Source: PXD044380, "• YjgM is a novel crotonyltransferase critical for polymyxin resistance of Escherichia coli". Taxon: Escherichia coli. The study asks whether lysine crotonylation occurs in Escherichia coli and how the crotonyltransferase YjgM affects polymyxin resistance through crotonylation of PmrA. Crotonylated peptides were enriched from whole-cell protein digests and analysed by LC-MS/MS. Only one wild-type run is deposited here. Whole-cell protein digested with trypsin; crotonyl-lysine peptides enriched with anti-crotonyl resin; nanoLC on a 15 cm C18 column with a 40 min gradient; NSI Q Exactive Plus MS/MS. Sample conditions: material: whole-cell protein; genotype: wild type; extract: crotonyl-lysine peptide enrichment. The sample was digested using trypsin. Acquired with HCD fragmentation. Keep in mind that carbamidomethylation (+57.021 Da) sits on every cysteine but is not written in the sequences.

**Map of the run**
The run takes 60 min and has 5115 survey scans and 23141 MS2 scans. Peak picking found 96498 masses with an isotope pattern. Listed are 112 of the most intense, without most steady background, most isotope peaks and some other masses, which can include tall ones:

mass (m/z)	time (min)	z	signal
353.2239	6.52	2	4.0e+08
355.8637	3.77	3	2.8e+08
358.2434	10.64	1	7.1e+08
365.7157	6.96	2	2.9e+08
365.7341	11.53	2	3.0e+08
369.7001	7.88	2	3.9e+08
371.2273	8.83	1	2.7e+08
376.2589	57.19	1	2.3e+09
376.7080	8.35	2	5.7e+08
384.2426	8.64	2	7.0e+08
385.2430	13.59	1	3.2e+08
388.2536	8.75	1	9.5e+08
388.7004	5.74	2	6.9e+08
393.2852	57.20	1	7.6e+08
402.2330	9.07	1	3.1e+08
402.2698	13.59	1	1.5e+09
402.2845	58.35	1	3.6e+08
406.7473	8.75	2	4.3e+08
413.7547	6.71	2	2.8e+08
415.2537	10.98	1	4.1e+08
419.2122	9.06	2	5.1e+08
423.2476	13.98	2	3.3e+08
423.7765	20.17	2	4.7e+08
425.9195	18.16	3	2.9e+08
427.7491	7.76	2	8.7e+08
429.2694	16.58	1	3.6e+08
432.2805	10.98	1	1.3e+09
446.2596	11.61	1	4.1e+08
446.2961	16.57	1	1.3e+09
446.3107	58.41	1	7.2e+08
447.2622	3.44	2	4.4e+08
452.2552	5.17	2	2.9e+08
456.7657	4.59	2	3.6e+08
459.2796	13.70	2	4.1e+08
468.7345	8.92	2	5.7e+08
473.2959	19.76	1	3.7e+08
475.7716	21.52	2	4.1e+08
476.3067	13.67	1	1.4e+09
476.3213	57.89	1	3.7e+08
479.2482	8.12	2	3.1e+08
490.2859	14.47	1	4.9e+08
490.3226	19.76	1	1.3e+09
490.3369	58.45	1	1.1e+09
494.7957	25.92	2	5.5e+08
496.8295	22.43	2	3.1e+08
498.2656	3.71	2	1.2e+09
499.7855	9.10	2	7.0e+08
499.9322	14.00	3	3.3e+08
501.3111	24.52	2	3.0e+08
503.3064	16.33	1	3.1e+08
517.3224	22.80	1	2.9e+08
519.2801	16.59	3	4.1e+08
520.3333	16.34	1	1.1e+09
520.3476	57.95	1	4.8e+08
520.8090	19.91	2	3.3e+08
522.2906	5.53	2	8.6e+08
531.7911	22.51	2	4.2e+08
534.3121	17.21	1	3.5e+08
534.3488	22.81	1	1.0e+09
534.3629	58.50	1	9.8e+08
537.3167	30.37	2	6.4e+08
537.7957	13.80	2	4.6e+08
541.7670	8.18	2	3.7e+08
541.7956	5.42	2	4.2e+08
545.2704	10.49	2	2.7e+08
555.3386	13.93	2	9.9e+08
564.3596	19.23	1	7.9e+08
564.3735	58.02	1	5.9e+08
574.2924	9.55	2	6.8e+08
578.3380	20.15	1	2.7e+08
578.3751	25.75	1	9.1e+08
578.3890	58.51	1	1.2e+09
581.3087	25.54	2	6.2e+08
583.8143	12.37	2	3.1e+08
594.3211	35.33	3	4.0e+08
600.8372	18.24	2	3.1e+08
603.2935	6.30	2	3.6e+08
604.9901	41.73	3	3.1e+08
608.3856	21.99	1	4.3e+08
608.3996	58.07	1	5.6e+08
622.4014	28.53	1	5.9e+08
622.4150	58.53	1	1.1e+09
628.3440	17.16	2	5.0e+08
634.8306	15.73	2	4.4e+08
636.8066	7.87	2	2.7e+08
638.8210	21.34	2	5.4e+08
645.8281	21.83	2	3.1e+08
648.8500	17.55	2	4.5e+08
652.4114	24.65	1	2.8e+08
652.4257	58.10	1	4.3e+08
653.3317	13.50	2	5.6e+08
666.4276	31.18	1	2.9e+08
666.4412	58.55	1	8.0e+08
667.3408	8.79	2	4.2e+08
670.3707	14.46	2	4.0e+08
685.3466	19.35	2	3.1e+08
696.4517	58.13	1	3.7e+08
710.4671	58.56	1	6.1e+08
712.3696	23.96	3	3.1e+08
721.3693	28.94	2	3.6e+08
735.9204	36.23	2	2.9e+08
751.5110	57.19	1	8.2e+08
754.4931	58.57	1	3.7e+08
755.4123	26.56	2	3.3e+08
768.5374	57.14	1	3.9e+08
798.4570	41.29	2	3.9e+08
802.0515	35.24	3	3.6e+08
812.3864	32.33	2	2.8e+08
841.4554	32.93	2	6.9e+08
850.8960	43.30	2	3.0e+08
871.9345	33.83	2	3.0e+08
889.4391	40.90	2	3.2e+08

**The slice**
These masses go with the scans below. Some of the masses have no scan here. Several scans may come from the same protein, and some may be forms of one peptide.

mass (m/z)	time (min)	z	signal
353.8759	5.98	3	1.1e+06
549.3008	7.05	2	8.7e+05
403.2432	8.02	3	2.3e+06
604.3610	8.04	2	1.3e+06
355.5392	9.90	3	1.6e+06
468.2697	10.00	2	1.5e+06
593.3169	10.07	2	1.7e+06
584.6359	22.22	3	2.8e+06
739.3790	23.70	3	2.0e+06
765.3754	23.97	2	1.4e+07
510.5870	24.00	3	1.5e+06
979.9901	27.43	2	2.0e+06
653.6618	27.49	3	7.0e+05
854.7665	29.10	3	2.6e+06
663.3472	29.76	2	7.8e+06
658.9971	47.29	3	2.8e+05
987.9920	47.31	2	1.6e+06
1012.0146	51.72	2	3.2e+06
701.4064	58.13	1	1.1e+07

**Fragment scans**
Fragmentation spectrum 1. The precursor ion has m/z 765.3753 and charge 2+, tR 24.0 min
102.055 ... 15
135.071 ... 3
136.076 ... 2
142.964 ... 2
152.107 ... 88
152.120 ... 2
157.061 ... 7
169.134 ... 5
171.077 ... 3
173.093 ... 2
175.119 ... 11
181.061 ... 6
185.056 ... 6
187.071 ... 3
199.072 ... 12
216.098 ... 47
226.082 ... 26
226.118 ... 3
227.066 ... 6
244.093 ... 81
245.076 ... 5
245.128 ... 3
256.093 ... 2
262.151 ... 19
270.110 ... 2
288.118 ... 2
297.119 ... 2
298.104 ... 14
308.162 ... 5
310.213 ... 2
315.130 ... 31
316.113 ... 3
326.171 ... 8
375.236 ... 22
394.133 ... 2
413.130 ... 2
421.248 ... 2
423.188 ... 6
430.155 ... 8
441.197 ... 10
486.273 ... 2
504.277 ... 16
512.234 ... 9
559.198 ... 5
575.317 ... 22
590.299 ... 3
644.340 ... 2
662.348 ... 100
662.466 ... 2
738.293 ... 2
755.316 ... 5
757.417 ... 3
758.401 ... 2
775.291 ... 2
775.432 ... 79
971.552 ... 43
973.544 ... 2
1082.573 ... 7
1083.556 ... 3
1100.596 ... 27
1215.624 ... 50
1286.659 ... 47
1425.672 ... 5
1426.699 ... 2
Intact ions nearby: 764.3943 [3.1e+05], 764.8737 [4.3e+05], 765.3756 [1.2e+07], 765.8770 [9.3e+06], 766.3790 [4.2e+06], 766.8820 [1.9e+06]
Interpreted peaks: [(662.348, "y6"), (244.093, "b2"), (775.432, "y7"), (1215.624, "y10"), (1286.659, "y11"), (216.098, "a2"), (971.552, "y8"), (315.130, "b3"), (1100.596, "y9"), (226.082, "b2-H2O"), (375.236, "y3"), (575.317, "y5"), (262.151, "y2"), (504.277, "y4"), (102.055, "imm E"), (298.104, "b3-NH3"), (175.119, "y1"), (441.197, "int(DEK[Crotonyl])"), (512.234, "int(ADEK[Crotonyl])"), (326.171, "int(EK[Crotonyl])"), (430.155, "b4"), (423.188, "int(DEK[Crotonyl]-H2O)"), (227.066, "b2-NH3"), (308.162, "int(EK[Crotonyl]-H2O)"), (245.076, "int(DE)"), (755.316, "b6"), (559.198, "b5"), (187.071, "int(AD)"), (245.128, "y2-NH3"), (757.417, "y7-H2O"), (316.113, "int(EAD)"), (413.130, "b4-NH3"), (310.213, "int(K[Crotonyl]L)"), (738.293, "b6-NH3"), (297.119, "b3-H2O"), (758.401, "y7-NH3"), (270.110, "int(SAE-H2O)"), (644.340, "y6-H2O"), (288.118, "int(SAE)")]
Match: NEADEK[Crotonyl]LSAELSR
Assignment confidence: secure, 99%

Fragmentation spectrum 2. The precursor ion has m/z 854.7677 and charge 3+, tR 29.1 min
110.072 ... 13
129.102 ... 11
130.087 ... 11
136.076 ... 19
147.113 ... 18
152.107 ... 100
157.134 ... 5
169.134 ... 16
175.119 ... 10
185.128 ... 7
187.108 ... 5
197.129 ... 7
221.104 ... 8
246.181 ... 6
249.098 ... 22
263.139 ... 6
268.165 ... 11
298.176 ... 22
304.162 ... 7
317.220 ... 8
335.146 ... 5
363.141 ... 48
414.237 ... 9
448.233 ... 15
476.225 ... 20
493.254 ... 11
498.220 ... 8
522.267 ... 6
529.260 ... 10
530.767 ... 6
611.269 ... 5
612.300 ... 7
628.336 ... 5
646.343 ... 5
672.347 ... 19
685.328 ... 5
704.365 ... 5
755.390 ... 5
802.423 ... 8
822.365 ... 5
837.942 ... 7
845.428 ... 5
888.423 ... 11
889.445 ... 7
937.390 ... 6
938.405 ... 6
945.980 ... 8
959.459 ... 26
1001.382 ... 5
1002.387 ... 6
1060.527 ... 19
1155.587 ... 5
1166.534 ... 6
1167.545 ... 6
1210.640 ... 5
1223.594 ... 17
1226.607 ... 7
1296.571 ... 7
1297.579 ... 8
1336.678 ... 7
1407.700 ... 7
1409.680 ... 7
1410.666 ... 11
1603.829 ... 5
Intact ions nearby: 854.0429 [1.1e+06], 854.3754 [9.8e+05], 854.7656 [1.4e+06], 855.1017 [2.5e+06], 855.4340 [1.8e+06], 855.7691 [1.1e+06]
Interpreted peaks: [(363.141, "b3"), (959.459, "b8"), (298.176, "int(K[Crotonyl]T)"), (249.098, "b2"), (476.225, "b4"), (672.347, "b5"), (1060.527, "y10"), (136.076, "imm Y"), (147.113, "y1"), (1223.594, "y11"), (169.134, "int(PV-CO)"), (448.233, "a4"), (110.072, "imm H"), (888.423, "b7"), (130.087, "y1-NH3"), (129.102, "y1-H2O"), (493.254, "y9-H2O++"), (268.165, "int(APV)"), (414.237, "y4-H2O"), (221.104, "a2"), (802.423, "y15++"), (317.220, "y3"), (945.980, "y18++"), (1407.700, "y13"), (185.128, "int(AL)"), (1336.678, "y12"), (1226.607, "b11"), (197.129, "int(PV)"), (837.942, "y16++"), (612.300, "y11++"), (530.767, "y10++"), (246.181, "y2"), (704.365, "y13++"), (157.134, "int(AL-CO)"), (1603.829, "y15"), (628.336, "y6-H2O"), (646.343, "y6"), (1155.587, "b10"), (755.390, "b6-H2O"), (335.146, "a3")]
Match: [Gln->pyro-Glu]-QHNLK[Crotonyl]TDAPVALYGNDKDVDAVK
Assignment confidence: secure, 99%

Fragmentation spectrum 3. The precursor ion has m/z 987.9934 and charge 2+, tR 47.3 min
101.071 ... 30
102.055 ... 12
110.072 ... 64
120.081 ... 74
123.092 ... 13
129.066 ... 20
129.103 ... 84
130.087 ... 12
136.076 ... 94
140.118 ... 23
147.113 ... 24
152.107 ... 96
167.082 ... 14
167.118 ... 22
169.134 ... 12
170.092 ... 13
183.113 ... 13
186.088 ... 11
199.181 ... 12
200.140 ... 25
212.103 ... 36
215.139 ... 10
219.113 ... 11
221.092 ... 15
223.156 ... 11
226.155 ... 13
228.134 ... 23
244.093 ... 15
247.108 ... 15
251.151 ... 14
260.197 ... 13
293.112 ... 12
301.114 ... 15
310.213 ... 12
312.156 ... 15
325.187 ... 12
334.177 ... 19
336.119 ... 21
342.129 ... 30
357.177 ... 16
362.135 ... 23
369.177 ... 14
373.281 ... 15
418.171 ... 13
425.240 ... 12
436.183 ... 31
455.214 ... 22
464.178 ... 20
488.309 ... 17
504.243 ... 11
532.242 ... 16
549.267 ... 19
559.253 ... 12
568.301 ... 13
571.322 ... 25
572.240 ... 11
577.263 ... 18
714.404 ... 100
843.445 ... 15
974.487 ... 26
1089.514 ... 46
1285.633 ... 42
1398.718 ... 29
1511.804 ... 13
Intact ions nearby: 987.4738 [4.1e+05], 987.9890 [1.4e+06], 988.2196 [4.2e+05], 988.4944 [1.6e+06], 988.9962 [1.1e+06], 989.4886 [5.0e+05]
Interpreted peaks: [(714.404, "y6"), (136.076, "imm Y"), (129.103, "y1-H2O"), (1089.514, "y9"), (1285.633, "y10"), (436.183, "a5"), (101.071, "a2"), (342.129, "int(PED)"), (1398.718, "y11"), (974.487, "y8"), (147.113, "y1"), (455.214, "int(PEDL)"), (336.119, "int(DGY)"), (464.178, "b5"), (129.066, "b2"), (549.267, "a6"), (334.177, "int(GYL)"), (577.263, "b6"), (488.309, "y4"), (373.281, "y3"), (244.093, "b3"), (843.445, "y7"), (301.114, "b4"), (1511.804, "y12"), (568.301, "int(PEDLL)"), (260.197, "y2"), (102.055, "imm E"), (559.253, "b6-H2O"), (425.240, "int(LK[Crotonyl]D)"), (130.087, "y1-NH3"), (572.240, "int(K[Crotonyl]DME)")]
Match: GADGYLLK[Crotonyl]DMEPEDLLK
Assignment confidence: secure, 99%

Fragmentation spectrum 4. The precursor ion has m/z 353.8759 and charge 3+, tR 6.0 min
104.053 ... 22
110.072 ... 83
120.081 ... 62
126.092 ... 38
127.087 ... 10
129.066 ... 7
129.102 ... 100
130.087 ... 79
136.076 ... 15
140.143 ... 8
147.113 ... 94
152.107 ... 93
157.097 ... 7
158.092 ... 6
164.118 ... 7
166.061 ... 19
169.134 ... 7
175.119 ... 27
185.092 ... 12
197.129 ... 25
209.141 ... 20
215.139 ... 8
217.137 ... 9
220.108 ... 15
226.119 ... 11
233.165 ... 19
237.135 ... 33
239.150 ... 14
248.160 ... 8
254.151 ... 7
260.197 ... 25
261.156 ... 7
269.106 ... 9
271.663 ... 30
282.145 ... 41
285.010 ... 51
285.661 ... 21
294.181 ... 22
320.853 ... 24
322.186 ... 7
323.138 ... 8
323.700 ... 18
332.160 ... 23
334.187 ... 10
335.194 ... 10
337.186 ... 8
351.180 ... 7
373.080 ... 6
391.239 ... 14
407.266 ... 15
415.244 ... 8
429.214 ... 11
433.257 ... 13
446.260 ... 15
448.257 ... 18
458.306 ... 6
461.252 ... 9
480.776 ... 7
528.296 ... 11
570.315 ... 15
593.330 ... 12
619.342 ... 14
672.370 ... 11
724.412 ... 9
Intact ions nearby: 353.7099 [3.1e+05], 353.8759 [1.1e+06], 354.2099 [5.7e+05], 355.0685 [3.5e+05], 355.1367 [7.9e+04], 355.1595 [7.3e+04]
Interpreted peaks: [(129.102, "y1-H2O"), (147.113, "y1"), (110.072, "imm H"), (130.087, "y1-NH3"), (237.135, "b2"), (260.197, "y2"), (320.853, "y7+++"), (104.053, "imm M"), (209.141, "a2"), (448.257, "b7-H2O++"), (570.315, "int(HVK[Crotonyl]H)"), (391.239, "y3"), (433.257, "int(HVK[Crotonyl])"), (528.296, "y4"), (335.194, "b5++"), (724.412, "y5"), (480.776, "y7++")]
Match: VHVK[Crotonyl]HMLK
Assignment confidence: secure, 99%

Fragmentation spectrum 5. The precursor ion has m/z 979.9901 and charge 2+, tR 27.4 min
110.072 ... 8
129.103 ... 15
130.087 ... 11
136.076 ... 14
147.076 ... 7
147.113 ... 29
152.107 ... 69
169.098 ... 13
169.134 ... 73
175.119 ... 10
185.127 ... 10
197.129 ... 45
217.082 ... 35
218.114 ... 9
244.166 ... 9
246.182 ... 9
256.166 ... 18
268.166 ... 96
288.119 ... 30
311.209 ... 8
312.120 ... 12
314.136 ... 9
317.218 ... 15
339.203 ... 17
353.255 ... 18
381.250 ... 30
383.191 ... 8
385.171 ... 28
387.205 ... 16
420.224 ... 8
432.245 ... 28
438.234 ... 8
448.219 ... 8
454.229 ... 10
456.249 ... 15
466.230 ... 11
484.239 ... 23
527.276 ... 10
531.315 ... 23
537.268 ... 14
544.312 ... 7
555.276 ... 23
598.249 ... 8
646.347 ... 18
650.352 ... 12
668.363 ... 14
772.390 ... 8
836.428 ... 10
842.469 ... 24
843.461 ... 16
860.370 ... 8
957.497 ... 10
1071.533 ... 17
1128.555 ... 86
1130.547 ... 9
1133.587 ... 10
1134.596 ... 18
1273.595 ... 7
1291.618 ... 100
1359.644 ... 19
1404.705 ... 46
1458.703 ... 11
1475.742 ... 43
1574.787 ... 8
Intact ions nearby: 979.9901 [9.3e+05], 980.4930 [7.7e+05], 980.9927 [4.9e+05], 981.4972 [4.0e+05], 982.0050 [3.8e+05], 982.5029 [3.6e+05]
Compared with scan 2, the neutral mass is about 603.32 Da lighter. The peaks in common include that scan's y1, y2, y3 and y6.
Interpreted peaks: [(1291.618, "y11"), (268.166, "int(APV)"), (1128.555, "y10"), (169.134, "int(PV-CO)"), (1404.705, "y12"), (197.129, "int(PV)"), (1475.742, "y13"), (217.082, "b2"), (288.119, "b3"), (381.250, "int(PVAL)"), (147.113, "y1"), (432.245, "y4"), (385.171, "b4"), (842.469, "y7"), (555.276, "b6"), (531.315, "y5"), (484.239, "b5"), (646.347, "y6"), (1071.533, "y9"), (339.203, "int(APVA)"), (456.249, "a5"), (317.218, "y3"), (129.103, "y1-H2O"), (136.076, "imm Y"), (537.268, "b6-H2O"), (668.363, "b7"), (169.098, "int(AP)"), (650.352, "b7-H2O"), (466.230, "b5-H2O"), (130.087, "y1-NH3"), (1458.703, "y13-NH3"), (957.497, "y8"), (185.127, "int(AL)"), (836.428, "y15++"), (246.182, "y2"), (448.219, "int(LYGN)"), (383.191, "int(DAPV)"), (544.312, "int(PVALY)"), (1273.595, "y11-H2O")]
Match: TDAPVALYGNDK[Crotonyl]DVDAVK
Assignment confidence: secure, 99%

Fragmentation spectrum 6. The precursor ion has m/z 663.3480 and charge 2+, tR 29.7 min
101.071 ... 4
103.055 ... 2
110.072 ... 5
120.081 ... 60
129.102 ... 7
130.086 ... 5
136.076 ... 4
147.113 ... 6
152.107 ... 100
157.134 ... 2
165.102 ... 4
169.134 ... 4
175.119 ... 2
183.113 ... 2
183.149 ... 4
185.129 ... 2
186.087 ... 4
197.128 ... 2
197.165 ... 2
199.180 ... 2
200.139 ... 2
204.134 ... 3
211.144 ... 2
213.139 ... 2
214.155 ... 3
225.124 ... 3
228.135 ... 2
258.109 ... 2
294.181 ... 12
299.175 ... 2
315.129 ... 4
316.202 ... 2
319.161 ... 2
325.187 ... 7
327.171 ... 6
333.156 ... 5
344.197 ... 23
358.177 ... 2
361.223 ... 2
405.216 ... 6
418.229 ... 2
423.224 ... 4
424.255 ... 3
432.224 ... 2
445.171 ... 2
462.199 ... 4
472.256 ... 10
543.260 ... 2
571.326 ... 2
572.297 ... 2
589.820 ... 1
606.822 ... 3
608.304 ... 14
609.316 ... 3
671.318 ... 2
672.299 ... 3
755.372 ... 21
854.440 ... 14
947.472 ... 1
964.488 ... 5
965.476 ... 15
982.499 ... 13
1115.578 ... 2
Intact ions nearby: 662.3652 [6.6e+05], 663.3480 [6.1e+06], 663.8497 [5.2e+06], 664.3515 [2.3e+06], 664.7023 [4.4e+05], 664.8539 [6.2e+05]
Interpreted peaks: [(120.081, "imm F"), (344.197, "b2"), (755.372, "y6"), (965.476, "y8-NH3"), (854.440, "y7"), (608.304, "y5"), (982.499, "y8"), (294.181, "y2"), (472.256, "b3"), (325.187, "int(K[Crotonyl]Q)"), (129.102, "y1-H2O"), (147.113, "y1"), (327.171, "b2-NH3"), (405.216, "y3-H2O"), (333.156, "int(FGQ)"), (964.488, "y8-H2O"), (130.086, "y1-NH3"), (423.224, "y3"), (462.199, "int(FGQE)"), (101.071, "imm Q"), (186.087, "int(GQ)"), (315.129, "int(GQE)"), (424.255, "int(K[Crotonyl]QV)"), (200.139, "int(QV-CO)"), (258.109, "int(QE)"), (316.202, "a2"), (432.224, "int(QVFG)"), (571.326, "b4"), (228.135, "int(QV)"), (589.820, "y9++")]
Match: FK[Crotonyl]QVFGQEFK
Assignment confidence: secure, 99%

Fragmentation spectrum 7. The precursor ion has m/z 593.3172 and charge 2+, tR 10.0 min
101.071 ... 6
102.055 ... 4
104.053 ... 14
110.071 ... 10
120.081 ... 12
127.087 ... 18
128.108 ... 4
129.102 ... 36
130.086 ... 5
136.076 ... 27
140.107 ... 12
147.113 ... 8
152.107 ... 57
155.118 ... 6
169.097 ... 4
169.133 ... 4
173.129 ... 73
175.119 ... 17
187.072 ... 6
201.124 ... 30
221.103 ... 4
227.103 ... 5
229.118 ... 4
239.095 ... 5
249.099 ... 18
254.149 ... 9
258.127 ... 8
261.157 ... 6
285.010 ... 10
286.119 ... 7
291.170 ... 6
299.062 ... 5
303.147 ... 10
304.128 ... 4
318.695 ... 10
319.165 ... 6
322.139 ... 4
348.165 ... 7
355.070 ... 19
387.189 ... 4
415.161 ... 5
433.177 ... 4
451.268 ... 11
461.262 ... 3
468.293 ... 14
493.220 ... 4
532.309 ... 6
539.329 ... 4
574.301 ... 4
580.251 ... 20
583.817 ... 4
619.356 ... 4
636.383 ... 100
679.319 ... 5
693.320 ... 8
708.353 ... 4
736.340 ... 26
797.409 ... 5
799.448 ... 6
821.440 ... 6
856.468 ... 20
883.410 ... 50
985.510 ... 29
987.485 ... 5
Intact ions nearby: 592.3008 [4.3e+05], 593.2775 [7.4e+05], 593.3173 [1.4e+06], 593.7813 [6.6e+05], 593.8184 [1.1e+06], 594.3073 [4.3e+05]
Interpreted peaks: [(636.383, "y5"), (173.129, "a2"), (201.124, "b2"), (985.510, "y8"), (136.076, "imm Y"), (856.468, "y7"), (175.119, "y1"), (468.293, "y3"), (451.268, "y3-NH3"), (318.695, "y5++"), (799.448, "y6"), (187.072, "int(EG)"), (169.097, "int(PA)"), (619.356, "y5-NH3"), (102.055, "imm E"), (387.189, "b4"), (539.329, "y4"), (229.118, "int(VE)")]
Match: TVEGYPAPK[Crotonyl]R
Assignment confidence: secure, 99%

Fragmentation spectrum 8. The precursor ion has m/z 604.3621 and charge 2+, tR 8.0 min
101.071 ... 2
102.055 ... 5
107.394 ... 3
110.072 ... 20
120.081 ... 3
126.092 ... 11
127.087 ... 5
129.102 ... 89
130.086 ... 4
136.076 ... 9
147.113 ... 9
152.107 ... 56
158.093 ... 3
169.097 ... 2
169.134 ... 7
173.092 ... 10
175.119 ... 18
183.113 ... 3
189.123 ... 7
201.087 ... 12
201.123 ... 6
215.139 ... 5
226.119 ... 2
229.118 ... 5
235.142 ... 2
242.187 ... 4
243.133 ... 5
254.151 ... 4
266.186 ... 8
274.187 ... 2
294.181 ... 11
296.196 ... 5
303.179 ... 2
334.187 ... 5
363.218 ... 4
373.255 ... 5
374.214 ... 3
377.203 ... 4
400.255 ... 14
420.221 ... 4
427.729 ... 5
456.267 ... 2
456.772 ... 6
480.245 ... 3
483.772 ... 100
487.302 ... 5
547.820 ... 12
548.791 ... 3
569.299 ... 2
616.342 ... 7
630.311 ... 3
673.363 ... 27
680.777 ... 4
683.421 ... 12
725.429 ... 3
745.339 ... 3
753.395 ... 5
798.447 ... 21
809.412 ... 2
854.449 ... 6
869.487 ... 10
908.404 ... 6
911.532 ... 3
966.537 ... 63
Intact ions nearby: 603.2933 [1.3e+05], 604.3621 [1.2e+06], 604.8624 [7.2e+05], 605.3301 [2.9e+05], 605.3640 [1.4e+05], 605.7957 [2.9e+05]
Interpreted peaks: [(483.772, "y9++"), (966.537, "y9"), (673.363, "y7"), (175.119, "y1"), (547.820, "y10++"), (869.487, "y8"), (616.342, "y6"), (487.302, "y5"), (102.055, "imm E"), (242.187, "b2"), (158.093, "y1-NH3"), (480.245, "int(PK[Crotonyl]GE)"), (374.214, "y4"), (303.179, "y3")]
Match: IKPK[Crotonyl]GEIAGAR
Assignment confidence: probable, 90%

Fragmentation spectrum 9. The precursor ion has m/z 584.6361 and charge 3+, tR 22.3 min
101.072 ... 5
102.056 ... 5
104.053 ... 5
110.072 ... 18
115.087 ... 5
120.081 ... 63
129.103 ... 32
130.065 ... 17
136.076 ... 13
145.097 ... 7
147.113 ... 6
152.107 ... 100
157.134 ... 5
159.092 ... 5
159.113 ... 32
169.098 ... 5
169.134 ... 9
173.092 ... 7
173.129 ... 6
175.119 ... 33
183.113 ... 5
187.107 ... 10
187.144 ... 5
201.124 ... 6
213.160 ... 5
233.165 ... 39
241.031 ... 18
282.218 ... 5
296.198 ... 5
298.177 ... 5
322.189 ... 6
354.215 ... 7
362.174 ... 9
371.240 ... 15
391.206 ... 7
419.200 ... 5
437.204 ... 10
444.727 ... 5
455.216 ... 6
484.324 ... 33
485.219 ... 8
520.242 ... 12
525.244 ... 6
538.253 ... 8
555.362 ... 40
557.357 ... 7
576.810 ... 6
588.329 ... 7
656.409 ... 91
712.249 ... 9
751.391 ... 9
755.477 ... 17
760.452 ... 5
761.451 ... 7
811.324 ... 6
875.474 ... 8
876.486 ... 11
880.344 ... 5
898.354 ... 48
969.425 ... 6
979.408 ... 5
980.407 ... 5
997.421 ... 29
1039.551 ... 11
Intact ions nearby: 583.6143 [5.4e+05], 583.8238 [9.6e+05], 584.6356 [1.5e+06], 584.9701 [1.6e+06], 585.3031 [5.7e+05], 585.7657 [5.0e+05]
Interpreted peaks: [(656.409, "y5"), (898.354, "b8"), (555.362, "y4"), (484.324, "y3"), (175.119, "y1"), (159.113, "a2"), (997.421, "b9"), (110.072, "imm H"), (755.477, "y6"), (371.240, "y2"), (187.107, "b2"), (173.092, "int(TA)"), (354.215, "y2-NH3"), (145.097, "int(TA-CO)"), (969.425, "a9"), (201.124, "int(VT)"), (525.244, "b5"), (173.129, "int(VT-CO)"), (102.056, "imm E"), (980.407, "b9-H2O M+1"), (880.344, "b8-H2O"), (979.408, "b9-H2O"), (183.113, "int(VT-H2O)"), (169.098, "b2-H2O")]
Match: SVSNHEEDVVTALK[Crotonyl]R
Assignment confidence: probable, 90%

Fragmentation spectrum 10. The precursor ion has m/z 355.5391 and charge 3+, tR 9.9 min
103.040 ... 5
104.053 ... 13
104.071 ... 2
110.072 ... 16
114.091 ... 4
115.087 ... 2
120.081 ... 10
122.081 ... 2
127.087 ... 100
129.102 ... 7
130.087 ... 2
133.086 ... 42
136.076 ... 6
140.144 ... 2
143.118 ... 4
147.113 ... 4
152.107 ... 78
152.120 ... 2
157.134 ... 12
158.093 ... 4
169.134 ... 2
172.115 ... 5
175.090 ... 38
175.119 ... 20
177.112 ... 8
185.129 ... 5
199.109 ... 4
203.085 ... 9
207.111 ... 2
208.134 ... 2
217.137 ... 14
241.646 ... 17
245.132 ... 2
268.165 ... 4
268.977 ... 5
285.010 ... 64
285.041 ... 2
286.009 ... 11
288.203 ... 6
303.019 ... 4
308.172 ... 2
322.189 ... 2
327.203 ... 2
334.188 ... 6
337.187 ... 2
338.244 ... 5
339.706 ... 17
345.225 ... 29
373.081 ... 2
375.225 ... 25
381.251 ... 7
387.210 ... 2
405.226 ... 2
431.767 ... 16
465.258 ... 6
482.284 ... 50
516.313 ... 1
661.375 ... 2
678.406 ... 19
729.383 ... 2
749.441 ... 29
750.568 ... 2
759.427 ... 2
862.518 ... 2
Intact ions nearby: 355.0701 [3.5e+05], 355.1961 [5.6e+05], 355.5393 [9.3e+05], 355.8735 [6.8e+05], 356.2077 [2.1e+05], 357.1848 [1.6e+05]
Interpreted peaks: [(482.284, "y4"), (175.090, "a2"), (749.441, "y6"), (345.225, "y3"), (375.225, "y6++"), (175.119, "y1"), (678.406, "y5"), (339.706, "y5++"), (241.646, "y4++"), (431.767, "y7++"), (110.072, "imm H"), (217.137, "int(ML-CO)"), (104.053, "imm M"), (157.134, "int(LA-CO)"), (203.085, "b2"), (381.251, "int(LAK[Crotonyl])"), (288.203, "y2"), (334.188, "int(K[Crotonyl]H)"), (465.258, "y4-NH3"), (185.129, "int(LA)"), (158.093, "y1-NH3"), (268.165, "int(AK[Crotonyl])"), (862.518, "y7"), (245.132, "int(ML)"), (405.226, "int(AK[Crotonyl]H)"), (661.375, "y5-NH3"), (308.172, "int(HGI)"), (387.210, "b4")]
Match: AMLAK[Crotonyl]HGIR
Assignment confidence: secure, 99%

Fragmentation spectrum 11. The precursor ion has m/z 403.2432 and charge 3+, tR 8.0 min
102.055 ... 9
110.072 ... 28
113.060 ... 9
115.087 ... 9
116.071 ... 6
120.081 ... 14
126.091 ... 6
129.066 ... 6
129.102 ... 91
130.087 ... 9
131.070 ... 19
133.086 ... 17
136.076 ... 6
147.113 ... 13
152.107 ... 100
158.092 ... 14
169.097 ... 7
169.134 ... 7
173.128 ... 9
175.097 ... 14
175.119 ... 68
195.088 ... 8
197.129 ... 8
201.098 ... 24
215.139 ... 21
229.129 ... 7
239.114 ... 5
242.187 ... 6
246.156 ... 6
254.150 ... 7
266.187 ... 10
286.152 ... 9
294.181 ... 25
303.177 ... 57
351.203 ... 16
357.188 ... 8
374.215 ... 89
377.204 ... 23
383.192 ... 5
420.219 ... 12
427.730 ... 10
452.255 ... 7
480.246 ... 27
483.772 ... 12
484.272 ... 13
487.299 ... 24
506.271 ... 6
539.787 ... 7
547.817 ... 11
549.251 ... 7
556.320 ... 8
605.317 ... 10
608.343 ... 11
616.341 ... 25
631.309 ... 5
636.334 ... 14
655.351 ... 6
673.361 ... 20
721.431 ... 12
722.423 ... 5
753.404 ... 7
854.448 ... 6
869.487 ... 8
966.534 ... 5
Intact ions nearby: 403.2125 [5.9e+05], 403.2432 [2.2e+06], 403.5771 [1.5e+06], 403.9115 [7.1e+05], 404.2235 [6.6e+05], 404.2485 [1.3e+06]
The same neutral mass as scan 8, in a different charge state and at about the same time. The peaks in common include that scan's y4, y5, y6, y7, y8, y9, y9++ and y10++.
Interpreted peaks: [(374.215, "y4"), (175.119, "y1"), (303.177, "y3"), (480.246, "int(PK[Crotonyl]GE)"), (616.341, "y6"), (487.299, "y5"), (673.361, "y7"), (351.203, "int(PK[Crotonyl]G)"), (158.092, "y1-NH3"), (484.272, "y9++ M+1"), (721.431, "b6"), (483.772, "y9++"), (547.817, "y10++"), (286.152, "y3-NH3"), (102.055, "imm E"), (357.188, "y4-NH3"), (869.487, "y8"), (229.129, "y2-NH3"), (246.156, "y2"), (242.187, "b2"), (655.351, "y7-H2O"), (966.534, "y9"), (383.192, "int(K[Crotonyl]GE)")]
Match: IKPK[Crotonyl]GEIAGAR
Assignment confidence: probable, 90%

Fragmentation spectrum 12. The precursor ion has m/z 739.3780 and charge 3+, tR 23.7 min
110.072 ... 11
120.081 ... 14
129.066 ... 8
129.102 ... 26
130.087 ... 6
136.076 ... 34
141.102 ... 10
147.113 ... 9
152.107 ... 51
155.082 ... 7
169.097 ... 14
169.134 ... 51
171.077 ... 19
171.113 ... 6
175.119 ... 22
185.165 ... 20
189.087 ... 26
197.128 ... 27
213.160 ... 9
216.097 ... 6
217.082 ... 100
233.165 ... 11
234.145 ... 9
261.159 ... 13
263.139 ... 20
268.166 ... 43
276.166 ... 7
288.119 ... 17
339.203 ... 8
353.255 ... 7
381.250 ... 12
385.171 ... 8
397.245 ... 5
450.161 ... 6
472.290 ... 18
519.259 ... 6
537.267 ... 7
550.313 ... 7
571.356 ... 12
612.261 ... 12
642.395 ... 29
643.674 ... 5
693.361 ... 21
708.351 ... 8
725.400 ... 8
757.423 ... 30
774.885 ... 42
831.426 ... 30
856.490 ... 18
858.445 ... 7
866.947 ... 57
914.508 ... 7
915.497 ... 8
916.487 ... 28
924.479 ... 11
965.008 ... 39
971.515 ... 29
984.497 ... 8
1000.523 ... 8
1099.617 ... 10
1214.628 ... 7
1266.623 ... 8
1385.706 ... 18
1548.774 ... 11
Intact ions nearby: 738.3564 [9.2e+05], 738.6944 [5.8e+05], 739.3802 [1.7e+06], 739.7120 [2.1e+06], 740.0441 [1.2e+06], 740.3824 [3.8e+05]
Relative to scan 5, this peptide measures about 257.15 Da heavier. Shared peaks include scan 5's b2, b3 and b4. Moved by the same mass, divided by the ion's charge: scan 5's y7 to 1099.617 (y9 here), y8 to 1214.628 (y10 here), y10 to 1385.706 (y12 here), y11 to 1548.774 (y13 here), y15++ to 965.008 (y17++ here).
Interpreted peaks: [(217.082, "b2"), (866.947, "y15++"), (169.134, "int(PV-CO)"), (268.166, "int(APV)"), (774.885, "y13++"), (965.008, "y17++"), (136.076, "imm Y"), (831.426, "b8"), (757.423, "y6"), (642.395, "y5"), (971.515, "y8"), (916.487, "y16++"), (197.128, "int(PV)"), (189.087, "a2"), (175.119, "y1"), (693.361, "y12++"), (856.490, "y7"), (1385.706, "y12"), (472.290, "y3"), (288.119, "b3"), (169.097, "int(AP)"), (381.250, "int(PVAL)"), (571.356, "y4"), (1548.774, "y13"), (1099.617, "y9"), (141.102, "int(AP-CO)"), (339.203, "int(APVA)"), (1000.523, "y18++"), (385.171, "b4"), (858.445, "y15-NH3++"), (550.313, "y9++"), (276.166, "y2"), (1214.628, "y10"), (537.267, "b6-H2O"), (171.113, "int(VA)"), (450.161, "int(YGND)"), (397.245, "int(VK[Crotonyl]T)"), (643.674, "y17+++")]
Match: TDAPVALYGNDKDVDAVK[Crotonyl]TR
Assignment confidence: secure, 99%

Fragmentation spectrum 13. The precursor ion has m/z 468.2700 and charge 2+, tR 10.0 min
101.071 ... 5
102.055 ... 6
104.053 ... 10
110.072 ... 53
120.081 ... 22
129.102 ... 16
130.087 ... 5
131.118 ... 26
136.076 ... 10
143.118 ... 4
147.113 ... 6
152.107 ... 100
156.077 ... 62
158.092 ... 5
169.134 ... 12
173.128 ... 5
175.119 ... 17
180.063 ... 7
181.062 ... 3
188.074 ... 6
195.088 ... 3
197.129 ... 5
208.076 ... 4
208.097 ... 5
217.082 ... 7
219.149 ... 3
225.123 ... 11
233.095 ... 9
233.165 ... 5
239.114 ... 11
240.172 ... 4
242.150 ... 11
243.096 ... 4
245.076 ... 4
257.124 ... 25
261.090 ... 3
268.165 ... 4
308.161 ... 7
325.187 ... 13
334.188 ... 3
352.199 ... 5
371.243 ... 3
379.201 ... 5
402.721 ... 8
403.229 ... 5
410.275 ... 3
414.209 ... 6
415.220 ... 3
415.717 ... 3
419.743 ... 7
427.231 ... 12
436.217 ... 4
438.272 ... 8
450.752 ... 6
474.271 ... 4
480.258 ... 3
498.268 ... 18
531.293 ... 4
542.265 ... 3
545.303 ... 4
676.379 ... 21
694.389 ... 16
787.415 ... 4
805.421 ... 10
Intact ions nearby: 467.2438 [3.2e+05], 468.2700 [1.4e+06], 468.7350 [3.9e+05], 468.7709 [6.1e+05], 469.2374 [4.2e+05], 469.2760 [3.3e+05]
Interpreted peaks: [(156.077, "y1"), (110.072, "imm H"), (257.124, "y2"), (676.379, "y6-H2O"), (498.268, "y5"), (694.389, "y6"), (325.187, "int(QK[Crotonyl])"), (427.231, "y4"), (225.123, "b2-NH3"), (242.150, "b2"), (239.114, "y2-H2O"), (805.421, "y7-NH3"), (402.721, "y7-H2O++"), (438.272, "b3"), (101.071, "imm Q"), (352.199, "y3-H2O"), (268.165, "int(K[Crotonyl]A)"), (240.172, "int(K[Crotonyl]A-CO)"), (410.275, "a3"), (480.258, "y5-H2O")]
Match: LQK[Crotonyl]AGLTH
Assignment confidence: probable, 90%

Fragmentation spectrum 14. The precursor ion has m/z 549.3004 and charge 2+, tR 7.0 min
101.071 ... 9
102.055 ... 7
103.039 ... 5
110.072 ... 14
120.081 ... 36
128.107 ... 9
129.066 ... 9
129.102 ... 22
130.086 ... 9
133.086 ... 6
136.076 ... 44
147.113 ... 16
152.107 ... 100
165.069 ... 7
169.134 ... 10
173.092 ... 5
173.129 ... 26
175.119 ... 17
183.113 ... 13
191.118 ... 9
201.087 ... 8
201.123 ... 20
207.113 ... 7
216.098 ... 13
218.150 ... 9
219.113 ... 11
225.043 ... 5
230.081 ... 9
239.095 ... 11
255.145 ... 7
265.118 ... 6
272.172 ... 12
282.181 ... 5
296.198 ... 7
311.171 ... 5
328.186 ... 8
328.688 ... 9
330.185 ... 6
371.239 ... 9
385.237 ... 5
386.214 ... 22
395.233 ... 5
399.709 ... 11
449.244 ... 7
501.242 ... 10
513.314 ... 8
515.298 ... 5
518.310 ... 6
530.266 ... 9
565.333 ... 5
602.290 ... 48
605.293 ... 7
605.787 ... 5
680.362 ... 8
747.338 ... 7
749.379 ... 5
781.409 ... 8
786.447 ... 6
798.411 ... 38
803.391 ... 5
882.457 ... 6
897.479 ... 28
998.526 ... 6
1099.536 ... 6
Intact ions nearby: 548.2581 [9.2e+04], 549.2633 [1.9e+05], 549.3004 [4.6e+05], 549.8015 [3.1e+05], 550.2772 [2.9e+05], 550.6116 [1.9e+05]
Interpreted peaks: [(602.290, "y6"), (798.411, "y7"), (897.479, "y8"), (173.129, "a2"), (386.214, "y4"), (201.123, "b2"), (175.119, "y1"), (183.113, "b2-H2O"), (272.172, "y2"), (399.709, "y7++"), (501.242, "y5"), (449.244, "y8++"), (255.145, "y2-NH3"), (998.526, "y9"), (282.181, "b3-H2O")]
Match: VTVK[Crotonyl]TDGGPR
Assignment confidence: secure, 99%

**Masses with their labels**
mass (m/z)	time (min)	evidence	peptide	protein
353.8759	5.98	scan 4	VHVK[Crotonyl]HMLK	narL
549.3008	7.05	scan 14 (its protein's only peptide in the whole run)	VTVK[Crotonyl]TDGGPR	dsrB (rests on one peptide)
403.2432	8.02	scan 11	IKPK[Crotonyl]GEIAGAR	ynjE
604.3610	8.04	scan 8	IKPK[Crotonyl]GEIAGAR	ynjE
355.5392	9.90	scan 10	AMLAK[Crotonyl]HGIR	ynjE
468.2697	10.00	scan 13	LQK[Crotonyl]AGLTH	ynjE
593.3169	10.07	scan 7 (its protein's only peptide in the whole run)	TVEGYPAPK[Crotonyl]R	cmoB (rests on one peptide)
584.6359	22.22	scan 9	SVSNHEEDVVTALK[Crotonyl]R	narL
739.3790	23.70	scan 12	TDAPVALYGNDKDVDAVK[Crotonyl]TR	ynjE
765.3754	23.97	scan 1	NEADEK[Crotonyl]LSAELSR	rapA
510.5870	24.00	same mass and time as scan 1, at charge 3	NEADEK[Crotonyl]LSAELSR	rapA
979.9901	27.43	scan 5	TDAPVALYGNDK[Crotonyl]DVDAVK	ynjE
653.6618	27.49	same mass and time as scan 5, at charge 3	TDAPVALYGNDK[Crotonyl]DVDAVK	ynjE
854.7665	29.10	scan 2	[Gln->pyro-Glu]-QHNLK[Crotonyl]TDAPVALYGNDKDVDAVK	ynjE
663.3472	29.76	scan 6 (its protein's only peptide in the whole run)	FK[Crotonyl]QVFGQEFK	pyrF (rests on one peptide)
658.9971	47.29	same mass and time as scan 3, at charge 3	GADGYLLK[Crotonyl]DMEPEDLLK	narL
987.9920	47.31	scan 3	GADGYLLK[Crotonyl]DMEPEDLLK	narL
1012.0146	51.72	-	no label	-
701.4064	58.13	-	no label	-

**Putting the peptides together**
- Scans 2, 5, 8, 10, 11, 12 and 13: 6 peptides of Thiosulfate sulfurtransferase YnjE (ynjE, P78067). These scans cover residues 90-122, 213-221 and 329-339 of its 435 residues.
- Scans 3, 4 and 9: 3 peptides of Nitrate/nitrite response regulator protein NarL (narL, P0AF30). These scans cover residues 87-118 and 189-196 of its 216 residues.